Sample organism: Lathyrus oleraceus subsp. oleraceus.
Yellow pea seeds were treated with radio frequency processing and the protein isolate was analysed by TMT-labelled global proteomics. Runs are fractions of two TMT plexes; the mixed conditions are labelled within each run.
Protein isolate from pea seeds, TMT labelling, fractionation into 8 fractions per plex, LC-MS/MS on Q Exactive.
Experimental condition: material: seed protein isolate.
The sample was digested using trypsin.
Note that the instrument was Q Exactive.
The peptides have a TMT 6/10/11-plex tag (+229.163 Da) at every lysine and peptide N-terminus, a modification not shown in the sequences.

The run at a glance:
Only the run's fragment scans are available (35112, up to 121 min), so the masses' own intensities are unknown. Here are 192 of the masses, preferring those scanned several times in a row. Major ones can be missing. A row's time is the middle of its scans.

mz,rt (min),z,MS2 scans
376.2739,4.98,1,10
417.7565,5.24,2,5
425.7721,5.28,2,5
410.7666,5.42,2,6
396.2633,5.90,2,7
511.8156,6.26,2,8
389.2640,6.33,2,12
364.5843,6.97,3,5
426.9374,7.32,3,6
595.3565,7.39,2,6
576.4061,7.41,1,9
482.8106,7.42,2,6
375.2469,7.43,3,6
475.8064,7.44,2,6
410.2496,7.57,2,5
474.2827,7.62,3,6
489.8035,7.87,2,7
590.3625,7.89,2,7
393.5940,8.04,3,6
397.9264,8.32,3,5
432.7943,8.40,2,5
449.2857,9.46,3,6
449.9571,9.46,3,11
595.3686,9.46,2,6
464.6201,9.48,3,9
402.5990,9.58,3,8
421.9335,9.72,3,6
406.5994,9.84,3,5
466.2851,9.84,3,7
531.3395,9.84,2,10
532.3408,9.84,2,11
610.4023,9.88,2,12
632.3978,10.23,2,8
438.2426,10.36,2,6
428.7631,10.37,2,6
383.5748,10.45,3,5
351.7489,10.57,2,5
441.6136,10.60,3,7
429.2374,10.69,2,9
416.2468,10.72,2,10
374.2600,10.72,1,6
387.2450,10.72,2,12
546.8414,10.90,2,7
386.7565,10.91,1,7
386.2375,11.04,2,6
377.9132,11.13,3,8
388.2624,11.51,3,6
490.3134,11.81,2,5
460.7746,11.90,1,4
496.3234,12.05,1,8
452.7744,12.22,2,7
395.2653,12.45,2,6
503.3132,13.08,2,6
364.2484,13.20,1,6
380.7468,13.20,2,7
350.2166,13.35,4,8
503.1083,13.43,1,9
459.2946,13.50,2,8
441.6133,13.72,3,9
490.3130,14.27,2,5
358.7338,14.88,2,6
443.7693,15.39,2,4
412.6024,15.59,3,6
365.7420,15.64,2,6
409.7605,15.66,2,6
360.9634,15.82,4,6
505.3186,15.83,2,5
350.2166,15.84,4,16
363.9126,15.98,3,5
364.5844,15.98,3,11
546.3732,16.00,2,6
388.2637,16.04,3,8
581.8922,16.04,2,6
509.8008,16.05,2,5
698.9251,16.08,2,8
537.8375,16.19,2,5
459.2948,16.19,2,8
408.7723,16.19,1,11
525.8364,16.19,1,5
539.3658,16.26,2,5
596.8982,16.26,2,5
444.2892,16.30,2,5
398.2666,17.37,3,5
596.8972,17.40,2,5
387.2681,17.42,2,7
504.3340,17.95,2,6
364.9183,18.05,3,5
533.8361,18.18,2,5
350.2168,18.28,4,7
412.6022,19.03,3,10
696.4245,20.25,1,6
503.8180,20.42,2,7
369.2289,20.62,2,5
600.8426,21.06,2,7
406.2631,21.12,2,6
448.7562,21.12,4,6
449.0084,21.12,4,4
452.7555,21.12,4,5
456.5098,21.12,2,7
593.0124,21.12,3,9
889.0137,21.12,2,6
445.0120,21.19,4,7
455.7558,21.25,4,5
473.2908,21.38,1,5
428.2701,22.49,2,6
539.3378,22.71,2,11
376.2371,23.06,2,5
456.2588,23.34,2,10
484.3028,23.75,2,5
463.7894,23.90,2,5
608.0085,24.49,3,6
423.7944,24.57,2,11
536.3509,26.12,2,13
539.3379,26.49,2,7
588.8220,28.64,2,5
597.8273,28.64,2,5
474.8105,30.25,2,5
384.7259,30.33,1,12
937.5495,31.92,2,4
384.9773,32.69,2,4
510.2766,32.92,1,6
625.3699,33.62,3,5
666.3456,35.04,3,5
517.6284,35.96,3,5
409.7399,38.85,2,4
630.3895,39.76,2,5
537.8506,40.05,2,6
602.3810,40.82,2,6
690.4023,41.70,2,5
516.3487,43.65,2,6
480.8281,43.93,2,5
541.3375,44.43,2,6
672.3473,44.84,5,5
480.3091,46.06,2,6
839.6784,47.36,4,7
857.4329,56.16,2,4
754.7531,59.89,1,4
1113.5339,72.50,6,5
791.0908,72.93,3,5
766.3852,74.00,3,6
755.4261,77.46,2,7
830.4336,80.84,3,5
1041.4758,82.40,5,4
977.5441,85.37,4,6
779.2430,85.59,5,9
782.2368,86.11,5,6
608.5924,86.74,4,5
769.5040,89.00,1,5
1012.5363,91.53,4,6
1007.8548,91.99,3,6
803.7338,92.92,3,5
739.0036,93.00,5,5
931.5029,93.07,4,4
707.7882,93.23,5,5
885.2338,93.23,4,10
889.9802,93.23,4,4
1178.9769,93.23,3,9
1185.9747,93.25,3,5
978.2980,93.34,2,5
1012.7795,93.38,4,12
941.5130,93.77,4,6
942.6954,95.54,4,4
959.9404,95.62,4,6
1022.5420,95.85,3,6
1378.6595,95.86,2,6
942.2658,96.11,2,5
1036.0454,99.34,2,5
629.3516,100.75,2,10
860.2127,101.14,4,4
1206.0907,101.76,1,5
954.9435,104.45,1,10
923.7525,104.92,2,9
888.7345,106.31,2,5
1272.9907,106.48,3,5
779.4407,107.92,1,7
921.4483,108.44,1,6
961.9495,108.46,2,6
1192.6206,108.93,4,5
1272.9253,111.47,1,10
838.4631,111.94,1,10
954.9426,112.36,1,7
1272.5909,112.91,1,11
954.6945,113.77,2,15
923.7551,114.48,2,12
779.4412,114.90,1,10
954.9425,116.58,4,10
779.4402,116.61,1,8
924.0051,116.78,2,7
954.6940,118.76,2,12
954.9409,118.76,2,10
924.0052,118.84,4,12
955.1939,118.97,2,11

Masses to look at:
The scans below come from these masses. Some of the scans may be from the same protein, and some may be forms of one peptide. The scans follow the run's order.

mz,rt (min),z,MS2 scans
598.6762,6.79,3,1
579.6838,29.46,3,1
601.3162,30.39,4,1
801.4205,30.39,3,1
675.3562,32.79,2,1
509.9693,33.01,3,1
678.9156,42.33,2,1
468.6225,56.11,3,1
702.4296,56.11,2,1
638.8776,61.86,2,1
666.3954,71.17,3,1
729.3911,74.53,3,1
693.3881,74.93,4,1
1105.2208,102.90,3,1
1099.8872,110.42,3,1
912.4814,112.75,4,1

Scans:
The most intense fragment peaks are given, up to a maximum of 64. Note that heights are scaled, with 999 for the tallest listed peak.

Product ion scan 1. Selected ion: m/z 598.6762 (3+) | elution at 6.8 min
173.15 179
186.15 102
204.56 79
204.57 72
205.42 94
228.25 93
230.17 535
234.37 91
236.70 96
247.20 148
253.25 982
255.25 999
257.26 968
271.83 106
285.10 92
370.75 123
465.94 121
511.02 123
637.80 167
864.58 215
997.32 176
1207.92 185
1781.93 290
What each peak is: none
Ranked matches: none found

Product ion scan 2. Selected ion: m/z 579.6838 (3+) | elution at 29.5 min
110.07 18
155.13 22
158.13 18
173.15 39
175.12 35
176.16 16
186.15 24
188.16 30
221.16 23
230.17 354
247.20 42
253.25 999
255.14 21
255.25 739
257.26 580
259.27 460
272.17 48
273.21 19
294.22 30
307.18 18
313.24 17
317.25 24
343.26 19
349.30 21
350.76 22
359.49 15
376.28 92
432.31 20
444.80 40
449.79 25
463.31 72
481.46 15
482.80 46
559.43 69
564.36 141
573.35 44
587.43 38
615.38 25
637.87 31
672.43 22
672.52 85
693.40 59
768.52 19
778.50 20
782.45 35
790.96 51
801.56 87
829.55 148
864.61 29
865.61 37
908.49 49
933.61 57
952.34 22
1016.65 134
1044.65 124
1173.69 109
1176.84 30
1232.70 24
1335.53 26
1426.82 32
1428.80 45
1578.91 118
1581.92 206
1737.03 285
What each peak is: 230.17 intact tag, 294.22 b1(2+), 350.76 b2(2+), 376.28 y1, 449.79 b4-18(2+), 463.31 y2, 559.43 a1, 564.36 y3, 587.43 b1, 637.87 b7(2+), 672.52 a2, 693.40 y4, 801.56 a3, 829.55 b3, 908.49 y6, 1016.65 a5, 1044.65 b5, 1173.69 b6, 1737.03 prec
Ranked matches:
* KLESQETSK [high, 99%]
Source protein: Peptidyl-prolyl cis-trans isomerase (KIW84_064279, A0A9D4WB51)

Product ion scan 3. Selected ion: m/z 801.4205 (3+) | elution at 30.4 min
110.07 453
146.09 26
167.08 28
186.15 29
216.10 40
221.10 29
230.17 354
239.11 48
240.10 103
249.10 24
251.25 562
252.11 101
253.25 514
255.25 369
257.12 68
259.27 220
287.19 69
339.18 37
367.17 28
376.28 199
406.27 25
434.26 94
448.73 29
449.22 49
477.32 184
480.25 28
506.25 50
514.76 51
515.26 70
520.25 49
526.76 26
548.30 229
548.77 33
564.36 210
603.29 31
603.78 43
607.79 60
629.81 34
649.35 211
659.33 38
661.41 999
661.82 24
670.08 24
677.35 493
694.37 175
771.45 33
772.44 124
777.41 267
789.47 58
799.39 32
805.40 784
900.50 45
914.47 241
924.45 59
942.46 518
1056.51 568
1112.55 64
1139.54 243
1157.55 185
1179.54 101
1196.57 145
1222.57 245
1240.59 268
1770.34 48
What each peak is: 110.07 imm(H), 216.10 internal NT, 230.17 intact tag, 252.11 internal HN, 257.12 internal QQ, 287.19 b1, 376.28 y1, 406.27 a2, 434.26 b2, 477.32 y2, 520.25 b7-17(2+), 548.30 b3, 564.36 y3, 629.81 b9(2+), 649.35 a4, 659.33 b4-18, 661.41 y4, 677.35 b4, 771.45 y5-18, 772.44 y5-17, 777.41 a5, 789.47 y5, 805.40 b5, 900.50 y6-17, 914.47 a6, 924.45 b6-18, 942.46 b6, 1056.51 b7, 1139.54 b8-18, 1157.55 b8, 1240.59 b9-18
Ranked matches:
* GFNEQHNTTVQQQPSTK [high, 99%]
Source protein: Stearoyl-CoA 9-desaturase (KIW84_064638, A0A9D5A9E1)

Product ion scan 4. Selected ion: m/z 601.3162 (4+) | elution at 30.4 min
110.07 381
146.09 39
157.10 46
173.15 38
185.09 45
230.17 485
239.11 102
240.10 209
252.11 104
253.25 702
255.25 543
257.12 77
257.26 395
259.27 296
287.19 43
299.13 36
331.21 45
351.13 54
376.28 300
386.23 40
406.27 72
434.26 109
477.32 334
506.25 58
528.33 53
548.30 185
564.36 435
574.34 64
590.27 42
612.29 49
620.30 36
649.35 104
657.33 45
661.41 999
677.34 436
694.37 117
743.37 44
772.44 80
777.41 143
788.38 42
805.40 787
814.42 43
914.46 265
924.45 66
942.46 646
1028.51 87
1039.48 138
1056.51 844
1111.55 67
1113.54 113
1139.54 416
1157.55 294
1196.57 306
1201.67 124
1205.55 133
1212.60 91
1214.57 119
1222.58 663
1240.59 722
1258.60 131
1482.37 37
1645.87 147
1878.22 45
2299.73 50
Same neutral mass as scan 3, at another charge and at about the same time. The peaks in common include scan 3's b5, b6, b7, b8, y1, y2, y3 and y4.
What each peak is: 110.07 imm(H), 157.10 internal PS-28, 185.09 internal PS, 230.17 intact tag, 252.11 internal HN, 257.12 internal QQ, 287.19 b1, 331.21 y4(2+), 376.28 y1, 386.23 y5-18(2+), 406.27 a2, 434.26 b2, 477.32 y2, 548.30 b3, 564.36 y3, 649.35 a4, 661.41 y4, 677.34 b4, 743.37 b11(2+), 772.44 y5-17, 777.41 a5, 788.38 b5-17, 805.40 b5, 914.46 a6, 924.45 b6-18, 942.46 b6, 1028.51 a7, 1039.48 b7-17, 1056.51 b7, 1139.54 b8-18, 1157.55 b8, 1240.59 b9-18, 1258.60 b9
Ranked matches:
* GFNEQHNTTVQQQPSTK [high, 99%]
Source protein: Stearoyl-CoA 9-desaturase (KIW84_064638, A0A9D5A9E1)

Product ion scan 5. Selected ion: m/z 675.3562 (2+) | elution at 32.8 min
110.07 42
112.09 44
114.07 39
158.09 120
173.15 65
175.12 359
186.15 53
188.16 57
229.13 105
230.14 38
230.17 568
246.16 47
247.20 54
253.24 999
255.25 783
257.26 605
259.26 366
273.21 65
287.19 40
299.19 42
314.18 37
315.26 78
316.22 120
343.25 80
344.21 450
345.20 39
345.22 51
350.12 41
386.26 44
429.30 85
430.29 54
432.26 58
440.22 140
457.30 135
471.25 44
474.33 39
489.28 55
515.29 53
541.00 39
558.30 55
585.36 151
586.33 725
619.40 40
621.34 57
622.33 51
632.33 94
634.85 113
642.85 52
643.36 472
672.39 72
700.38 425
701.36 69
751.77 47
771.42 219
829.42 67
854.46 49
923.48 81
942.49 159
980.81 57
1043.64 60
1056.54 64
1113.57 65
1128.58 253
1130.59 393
What each peak is: 112.09 imm(R-17), 158.09 y1-17, 175.12 y1, 229.13 y2-17, 230.17 intact tag, 246.16 y2, 316.22 a1, 344.21 b1, 345.22 y3, 429.30 a2, 432.26 y4, 457.30 b2, 515.29 y5-64, 585.36 b3, 586.33 y6-64, 643.36 prec-64(2+), 672.39 a4, 700.38 b4, 701.36 y7-64, 771.42 b5, 829.42 y8-64, 854.46 b6-64, 942.49 y9-64
Ranked matches:
* NLQDAM(+15.99)SVAR [high, 99%]
Source protein: T-complex protein 1 subunit gamma (KIW84_013250, A0A9D5BJK4)

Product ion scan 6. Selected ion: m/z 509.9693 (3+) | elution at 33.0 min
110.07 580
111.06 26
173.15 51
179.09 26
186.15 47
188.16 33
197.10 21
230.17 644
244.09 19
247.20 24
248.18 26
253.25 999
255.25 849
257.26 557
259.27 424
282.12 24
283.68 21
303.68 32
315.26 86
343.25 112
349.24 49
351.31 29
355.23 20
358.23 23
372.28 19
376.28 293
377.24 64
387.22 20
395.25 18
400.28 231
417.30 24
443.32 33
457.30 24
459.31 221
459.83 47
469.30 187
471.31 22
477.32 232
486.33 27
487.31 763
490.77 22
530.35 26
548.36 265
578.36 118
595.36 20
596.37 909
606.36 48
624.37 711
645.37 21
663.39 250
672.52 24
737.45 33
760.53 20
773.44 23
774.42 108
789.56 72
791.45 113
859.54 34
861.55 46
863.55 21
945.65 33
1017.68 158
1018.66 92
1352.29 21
What each peak is: 110.07 imm(H), 230.17 intact tag, 244.09 internal QD, 282.12 internal GSH, 303.68 b4-18(2+), 315.26 a1, 343.25 b1, 372.28 a2, 376.28 y1, 387.22 y5-18(2+), 400.28 b2, 459.31 a3, 469.30 b3-18, 477.32 y2, 487.31 b3, 490.77 b7(2+), 530.35 y3-18, 548.36 y3, 596.37 a4, 606.36 b4-18, 624.37 b4, 645.37 y4-18, 663.39 y4, 737.45 b5, 773.44 y5-18, 774.42 y5-17, 791.45 y5
Ranked matches:
* IGSHIQDATK [high, 99%]
Source protein: Nucleolar protein 56 (KIW84_042020, A0A9D5AQ24)

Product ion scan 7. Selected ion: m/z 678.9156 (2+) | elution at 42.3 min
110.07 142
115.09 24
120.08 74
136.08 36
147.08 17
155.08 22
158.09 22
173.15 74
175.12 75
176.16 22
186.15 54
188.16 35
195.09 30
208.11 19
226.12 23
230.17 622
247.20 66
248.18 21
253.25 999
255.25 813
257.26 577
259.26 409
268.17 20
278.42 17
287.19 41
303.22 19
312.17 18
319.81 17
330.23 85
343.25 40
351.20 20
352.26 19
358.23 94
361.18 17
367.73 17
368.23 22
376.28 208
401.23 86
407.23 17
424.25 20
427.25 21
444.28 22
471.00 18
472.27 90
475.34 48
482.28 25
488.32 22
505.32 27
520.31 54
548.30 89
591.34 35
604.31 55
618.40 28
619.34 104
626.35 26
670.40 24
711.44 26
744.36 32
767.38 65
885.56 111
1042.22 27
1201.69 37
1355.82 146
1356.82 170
What each peak is: 230.17 intact tag, 330.23 a1, 358.23 b1, 376.28 y1, 444.28 a2, 472.27 b2, 505.32 y2, 618.40 y3, 626.35 b4, 670.40 prec-17(2+), 885.56 y6, 1356.82 prec
Ranked matches:
* QNPGLLEK [fairly high, 90%]
Source protein: HECT-type E3 ubiquitin transferase (KIW84_022051, A0A9D4YBI5)

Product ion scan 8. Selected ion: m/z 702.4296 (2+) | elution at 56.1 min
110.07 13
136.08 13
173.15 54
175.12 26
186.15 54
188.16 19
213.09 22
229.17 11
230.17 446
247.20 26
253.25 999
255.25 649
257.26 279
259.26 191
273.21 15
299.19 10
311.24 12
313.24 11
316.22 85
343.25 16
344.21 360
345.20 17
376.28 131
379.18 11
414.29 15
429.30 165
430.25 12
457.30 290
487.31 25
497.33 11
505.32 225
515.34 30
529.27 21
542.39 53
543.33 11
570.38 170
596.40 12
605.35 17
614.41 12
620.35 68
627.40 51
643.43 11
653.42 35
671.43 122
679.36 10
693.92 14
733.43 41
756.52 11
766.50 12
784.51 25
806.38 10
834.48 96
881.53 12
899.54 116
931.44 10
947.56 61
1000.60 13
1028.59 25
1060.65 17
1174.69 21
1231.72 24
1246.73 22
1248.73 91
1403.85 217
What each peak is: 230.17 intact tag, 316.22 a1, 344.21 b1, 376.28 y1, 429.30 a2, 457.30 b2, 487.31 y2-18, 505.32 y2, 542.39 a3, 570.38 b3, 620.35 y3, 643.43 a4, 653.42 b4-18, 671.43 b4, 693.92 prec-17(2+), 733.43 y4, 756.52 a5, 766.50 b5-18, 784.51 b5, 834.48 y5, 881.53 b6-18, 899.54 b6, 947.56 y6, 1028.59 b7, 1060.65 y7, 1403.85 prec
Ranked matches:
* NLLTLDEK [high, 99%]
Source protein: 40S ribosomal protein S9-2 (KIW84_041682, A0A9D4XAX4)

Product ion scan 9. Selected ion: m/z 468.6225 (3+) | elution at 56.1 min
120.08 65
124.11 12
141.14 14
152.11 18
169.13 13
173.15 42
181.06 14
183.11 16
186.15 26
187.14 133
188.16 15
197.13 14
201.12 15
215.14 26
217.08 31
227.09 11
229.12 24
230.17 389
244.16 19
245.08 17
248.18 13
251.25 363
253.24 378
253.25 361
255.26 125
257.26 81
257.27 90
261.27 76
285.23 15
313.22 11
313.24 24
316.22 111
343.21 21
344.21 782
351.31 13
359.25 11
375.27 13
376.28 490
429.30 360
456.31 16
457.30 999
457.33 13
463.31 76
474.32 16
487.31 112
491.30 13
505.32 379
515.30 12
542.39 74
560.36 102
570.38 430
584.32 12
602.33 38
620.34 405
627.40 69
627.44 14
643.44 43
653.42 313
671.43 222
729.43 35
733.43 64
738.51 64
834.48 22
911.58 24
Same neutral mass as scan 8, in a different charge state and at about the same time. Shared peaks include scan 8's b2, b3, b4, y1, y2, y3, y4 and y5.
What each peak is: 187.14 internal LT-28, 197.13 internal LT-18, 201.12 internal LD-28, 215.14 internal LT, 217.08 internal DE-28, 229.12 internal LD, 230.17 intact tag, 244.16 y2-18(2+), 245.08 internal DE, 316.22 a1, 344.21 b1, 359.25 y1-17, 376.28 y1, 429.30 a2, 457.30 b2, 487.31 y2-18, 505.32 y2, 542.39 a3, 570.38 b3, 602.33 y3-18, 620.34 y3, 643.44 a4, 653.42 b4-18, 671.43 b4, 733.43 y4, 834.48 y5
Ranked matches:
* NLLTLDEK [high, 99%]
Source protein: 40S ribosomal protein S9-2 (KIW84_041682, A0A9D4XAX4)

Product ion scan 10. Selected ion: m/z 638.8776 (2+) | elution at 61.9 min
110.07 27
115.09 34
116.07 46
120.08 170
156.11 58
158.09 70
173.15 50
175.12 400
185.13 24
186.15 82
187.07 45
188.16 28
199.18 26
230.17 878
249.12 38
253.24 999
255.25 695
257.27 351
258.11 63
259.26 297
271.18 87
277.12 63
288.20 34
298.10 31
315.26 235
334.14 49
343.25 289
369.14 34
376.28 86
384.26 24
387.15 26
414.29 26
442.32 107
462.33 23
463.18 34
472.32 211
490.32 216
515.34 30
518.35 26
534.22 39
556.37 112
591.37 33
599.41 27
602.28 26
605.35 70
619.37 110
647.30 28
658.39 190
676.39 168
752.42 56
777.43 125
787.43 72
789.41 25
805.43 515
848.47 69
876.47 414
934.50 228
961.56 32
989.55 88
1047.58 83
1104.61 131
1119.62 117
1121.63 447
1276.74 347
What each peak is: 120.08 imm(F), 158.09 y1-17, 175.12 y1, 230.17 intact tag, 258.11 internal GEA, 271.18 y2-17, 288.20 y2, 315.26 a1, 334.14 internal FEG, 343.25 b1, 384.26 y3-17, 387.15 internal EGEA, 462.33 a2, 463.18 internal FEGE, 472.32 y4, 490.32 b2, 591.37 a3, 619.37 b3, 658.39 y6, 676.39 b4, 777.43 a5, 787.43 y7, 805.43 b5, 848.47 a6, 876.47 b6, 934.50 y8, 961.56 a7, 989.55 b7, 1276.74 prec
Ranked matches:
* IFEGEALLR [high, 99%]
Source protein: 40S ribosomal protein S9-2 (KIW84_041682, A0A9D4XAX4)

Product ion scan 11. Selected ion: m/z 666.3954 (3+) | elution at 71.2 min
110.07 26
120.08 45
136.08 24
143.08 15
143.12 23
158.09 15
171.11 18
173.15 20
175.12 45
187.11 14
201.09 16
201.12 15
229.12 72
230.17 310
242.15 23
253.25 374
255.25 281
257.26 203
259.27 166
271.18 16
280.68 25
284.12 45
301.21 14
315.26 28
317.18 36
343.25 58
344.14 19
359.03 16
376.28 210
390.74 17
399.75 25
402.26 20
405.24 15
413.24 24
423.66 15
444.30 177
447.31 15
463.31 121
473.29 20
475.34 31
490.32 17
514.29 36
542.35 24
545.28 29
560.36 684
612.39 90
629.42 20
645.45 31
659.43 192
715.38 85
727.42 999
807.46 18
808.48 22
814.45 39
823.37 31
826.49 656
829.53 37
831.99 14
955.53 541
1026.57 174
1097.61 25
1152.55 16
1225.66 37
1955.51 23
What each peak is: 143.08 internal AA, 143.12 internal GI-28, 171.11 internal GI, 201.09 internal EA, 201.12 internal VE-28, 229.12 internal VE, 230.17 intact tag, 242.15 internal AGI, 280.68 y3(2+), 284.12 internal PAD, 315.26 a1, 343.25 b1, 344.14 internal DVE, 376.28 y1, 444.30 b2, 463.31 y2, 542.35 y3-18, 560.36 y3, 612.39 b4, 659.43 y4, 727.42 b5, 808.48 b6-18, 826.49 b6, 829.53 y6, 955.53 b7, 1026.57 b8, 1097.61 b9, 1225.66 b11
Ranked matches:
* ITPADVEAAAGIVPSK [high, 99%]
Source protein: Dihydrolipoamide acetyltransferase component of pyruvate dehydrogenase complex (KIW84_066128, A0A9D4WGX6)

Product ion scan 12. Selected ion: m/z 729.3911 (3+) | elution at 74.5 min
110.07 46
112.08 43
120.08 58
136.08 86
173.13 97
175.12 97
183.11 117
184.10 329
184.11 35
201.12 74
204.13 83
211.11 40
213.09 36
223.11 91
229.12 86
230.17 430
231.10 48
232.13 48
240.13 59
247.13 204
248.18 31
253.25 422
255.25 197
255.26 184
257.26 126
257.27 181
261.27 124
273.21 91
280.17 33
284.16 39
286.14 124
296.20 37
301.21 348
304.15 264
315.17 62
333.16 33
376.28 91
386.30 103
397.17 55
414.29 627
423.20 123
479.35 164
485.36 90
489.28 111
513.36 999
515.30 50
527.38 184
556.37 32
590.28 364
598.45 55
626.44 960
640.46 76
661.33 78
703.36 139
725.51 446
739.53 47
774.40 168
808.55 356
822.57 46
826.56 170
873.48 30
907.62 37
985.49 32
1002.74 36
What each peak is: 175.12 y1, 230.17 intact tag, 489.28 y5, 590.28 b3, 661.33 y7, 703.36 b4, 774.40 b5, 873.48 y9, 985.49 b7
Ranked matches:
* MNDIAPNLQSLVGDSVGAR [fairly high, 90%]
Source protein: Nucleolar protein 56 (KIW84_042020, A0A9D5AQ24)

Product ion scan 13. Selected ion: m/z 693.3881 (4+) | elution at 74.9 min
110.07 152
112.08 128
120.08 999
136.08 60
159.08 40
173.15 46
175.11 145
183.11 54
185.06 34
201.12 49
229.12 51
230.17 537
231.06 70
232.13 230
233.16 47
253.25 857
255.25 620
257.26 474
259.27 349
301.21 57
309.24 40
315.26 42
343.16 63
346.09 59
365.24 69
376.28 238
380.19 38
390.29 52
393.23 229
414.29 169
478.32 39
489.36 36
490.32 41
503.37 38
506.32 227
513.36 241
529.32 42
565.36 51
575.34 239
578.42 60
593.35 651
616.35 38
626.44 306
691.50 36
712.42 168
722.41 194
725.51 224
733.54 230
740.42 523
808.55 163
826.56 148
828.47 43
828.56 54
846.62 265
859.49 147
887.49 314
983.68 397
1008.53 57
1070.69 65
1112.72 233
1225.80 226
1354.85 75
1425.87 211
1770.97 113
What each peak is: 110.07 imm(H), 120.08 imm(F), 136.08 imm(Y), 183.11 internal LS-18, 201.12 internal LS, 229.12 internal LD, 230.17 intact tag, 231.06 internal DD, 346.09 internal DDD, 365.24 a1, 376.28 y1, 380.19 internal LEH, 393.23 b1, 478.32 a2, 506.32 b2, 565.36 a3, 575.34 b3-18, 593.35 b3, 712.42 a4, 722.41 b4-18, 733.54 y2, 740.42 b4, 828.47 y10(2+), 846.62 y3, 859.49 a5, 887.49 b5, 983.68 y4, 1112.72 y5, 1225.80 y6, 1354.85 y7, 1425.87 y8, 1770.97 y11
Ranked matches:
* YLSFFLDDDAELEHIKK [high, 99%]
Source protein: Tryptophan--tRNA ligase, cytoplasmic (KIW84_046313, A0A9D4XMT4)

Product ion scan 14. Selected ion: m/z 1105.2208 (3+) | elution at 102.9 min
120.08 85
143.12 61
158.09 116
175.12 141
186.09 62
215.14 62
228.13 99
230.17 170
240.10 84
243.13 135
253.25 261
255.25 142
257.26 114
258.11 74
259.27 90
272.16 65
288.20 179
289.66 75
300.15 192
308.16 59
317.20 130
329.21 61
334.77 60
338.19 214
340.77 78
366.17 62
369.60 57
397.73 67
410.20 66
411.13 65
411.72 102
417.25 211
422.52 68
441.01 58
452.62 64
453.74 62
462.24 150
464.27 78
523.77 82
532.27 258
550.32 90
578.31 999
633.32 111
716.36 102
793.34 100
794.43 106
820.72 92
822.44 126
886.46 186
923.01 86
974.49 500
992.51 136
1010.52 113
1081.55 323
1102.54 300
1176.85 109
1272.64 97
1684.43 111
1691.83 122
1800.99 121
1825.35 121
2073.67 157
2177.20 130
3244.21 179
What each peak is: 120.08 imm(F), 158.09 y1-17, 175.12 y1, 230.17 intact tag, 272.16 internal SAL, 288.20 y2, 300.15 internal LEG, 308.16 y5-18(2+), 317.20 b1, 417.25 y3, 464.27 b2, 532.27 y4, 550.32 a3, 578.31 b3, 633.32 y5, 716.36 y6-64, 822.44 b5, 886.46 y8-64, 992.51 b7-18, 1010.52 b7, 1081.55 b8, 1102.54 y10-64, 1272.64 y12-64, 1691.83 y15
Ranked matches:
* SFNPFTSALEGLEQINAVSEGIM(+15.99)TDELR [fairly high, 90%]
Source protein: Nucleolar protein 56 (KIW84_042020, A0A9D5AQ24)

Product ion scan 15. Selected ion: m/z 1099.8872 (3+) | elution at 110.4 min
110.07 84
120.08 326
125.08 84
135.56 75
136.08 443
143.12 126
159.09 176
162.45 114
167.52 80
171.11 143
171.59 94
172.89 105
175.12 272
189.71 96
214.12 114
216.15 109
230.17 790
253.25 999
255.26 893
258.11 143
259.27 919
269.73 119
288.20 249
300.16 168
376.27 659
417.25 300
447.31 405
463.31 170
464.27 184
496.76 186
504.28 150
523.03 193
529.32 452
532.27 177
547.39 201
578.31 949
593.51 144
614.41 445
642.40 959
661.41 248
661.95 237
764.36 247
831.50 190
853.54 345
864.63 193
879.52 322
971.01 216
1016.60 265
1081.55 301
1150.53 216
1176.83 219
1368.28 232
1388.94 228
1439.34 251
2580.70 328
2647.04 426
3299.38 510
Relative to scan 14, this peptide measures about 16.00 Da lighter. The peaks in common include that scan's b2, b3, b8, y1, y2, y3 and y4.
What each peak is: 120.08 imm(F), 175.12 y1, 230.17 intact tag, 288.20 y2, 417.25 y3, 464.27 b2, 532.27 y4, 578.31 b3, 764.36 y6, 1081.55 b8, 1150.53 y10
Ranked matches:
* SFNPFTSALEGLEQINAVSEGIMTDELR [fairly high, 90%]
Source protein: Nucleolar protein 56 (KIW84_042020, A0A9D5AQ24)

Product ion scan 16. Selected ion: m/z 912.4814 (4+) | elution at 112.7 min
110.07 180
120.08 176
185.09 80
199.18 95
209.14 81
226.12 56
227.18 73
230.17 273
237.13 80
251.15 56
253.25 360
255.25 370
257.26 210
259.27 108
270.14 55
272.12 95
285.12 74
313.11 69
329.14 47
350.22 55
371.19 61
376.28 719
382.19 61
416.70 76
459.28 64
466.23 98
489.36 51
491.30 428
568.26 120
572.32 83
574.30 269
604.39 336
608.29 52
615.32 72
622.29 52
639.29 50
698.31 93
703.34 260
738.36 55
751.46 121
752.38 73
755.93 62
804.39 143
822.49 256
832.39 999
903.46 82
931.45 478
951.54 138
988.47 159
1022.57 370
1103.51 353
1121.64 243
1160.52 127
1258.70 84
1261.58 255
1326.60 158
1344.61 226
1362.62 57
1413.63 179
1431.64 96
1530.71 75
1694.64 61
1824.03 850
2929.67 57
What each peak is: 110.07 imm(H), 120.08 imm(F), 199.18 internal II-28, 209.14 internal HV-28, 227.18 internal II, 230.17 intact tag, 237.13 internal HV, 251.15 internal LH, 272.12 internal VGD, 329.14 internal VGDG, 350.22 internal LHV, 371.19 internal LAGE, 376.28 y1, 382.19 internal MLH, 459.28 b2, 491.30 y2, 574.30 b3, 604.39 y3, 703.34 b4, 751.46 y4, 804.39 a5, 822.49 y5, 832.39 b5, 903.46 a6, 931.45 b6, 951.54 y6, 988.47 b7, 1022.57 y7, 1103.51 b8, 1121.64 y8, 1160.52 b9, 1258.70 y9, 1261.58 b10, 1344.61 b11-18, 1362.62 b11, 1431.64 b12-18, 1530.71 b13-18
Ranked matches:
* TQDEEVGDGTTSVIILAGEMLHVAEAFIDK [high, 99%]
Source protein: T-complex protein 1 subunit gamma (KIW84_013250, A0A9D5BJK4)

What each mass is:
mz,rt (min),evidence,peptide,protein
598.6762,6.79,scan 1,unassigned,-
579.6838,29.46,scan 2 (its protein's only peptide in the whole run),KLESQETSK,Peptidyl-prolyl cis-trans isomerase (A0A9D4WB51) (rests on one peptide)
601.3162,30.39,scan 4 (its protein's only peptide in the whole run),GFNEQHNTTVQQQPSTK,Stearoyl-CoA 9-desaturase (A0A9D5A9E1) (rests on one peptide)
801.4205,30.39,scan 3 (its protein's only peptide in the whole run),GFNEQHNTTVQQQPSTK,Stearoyl-CoA 9-desaturase (A0A9D5A9E1) (rests on one peptide)
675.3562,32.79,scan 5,NLQDAM(+15.99)SVAR,T-complex protein 1 subunit gamma (A0A9D5BJK4)
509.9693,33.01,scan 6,IGSHIQDATK,Nucleolar protein 56 (A0A9D5AQ24)
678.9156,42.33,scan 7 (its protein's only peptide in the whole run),QNPGLLEK,HECT-type E3 ubiquitin transferase (A0A9D4YBI5) (rests on one peptide)
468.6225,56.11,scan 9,NLLTLDEK,40S ribosomal protein S9-2 (A0A9D4XAX4)
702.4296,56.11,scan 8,NLLTLDEK,40S ribosomal protein S9-2 (A0A9D4XAX4)
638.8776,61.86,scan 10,IFEGEALLR,40S ribosomal protein S9-2 (A0A9D4XAX4)
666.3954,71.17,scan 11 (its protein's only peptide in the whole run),ITPADVEAAAGIVPSK,Dihydrolipoamide acetyltransferase component of pyruvate dehydrogenase complex (A0A9D4WGX6) (rests on one peptide)
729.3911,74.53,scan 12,MNDIAPNLQSLVGDSVGAR,Nucleolar protein 56 (A0A9D5AQ24)
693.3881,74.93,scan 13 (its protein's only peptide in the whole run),YLSFFLDDDAELEHIKK,"Tryptophan--tRNA ligase, cytoplasmic (A0A9D4XMT4) (rests on one peptide)"
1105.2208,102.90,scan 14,SFNPFTSALEGLEQINAVSEGIM(+15.99)TDELR,Nucleolar protein 56 (A0A9D5AQ24)
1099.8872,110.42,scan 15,SFNPFTSALEGLEQINAVSEGIMTDELR,Nucleolar protein 56 (A0A9D5AQ24)
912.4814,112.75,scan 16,TQDEEVGDGTTSVIILAGEMLHVAEAFIDK,T-complex protein 1 subunit gamma (A0A9D5BJK4)

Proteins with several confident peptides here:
- Scans 5 and 16: 2 peptides of T-complex protein 1 subunit gamma (KIW84_013250, A0A9D5BJK4). These scans cover residues 166-195 and 472-481 of its 637 residues.
- Scans 6, 12, 14 and 15: 3 peptides of Nucleolar protein 56 (KIW84_042020, A0A9D5AQ24). These scans cover residues 49-76, 103-112 and 292-310 of its 527 residues.
- Scans 8, 9 and 10: 2 peptides of 40S ribosomal protein S9-2 (KIW84_041682, A0A9D4XAX4). These scans cover residues 213-220 and 225-233 of its 350 residues.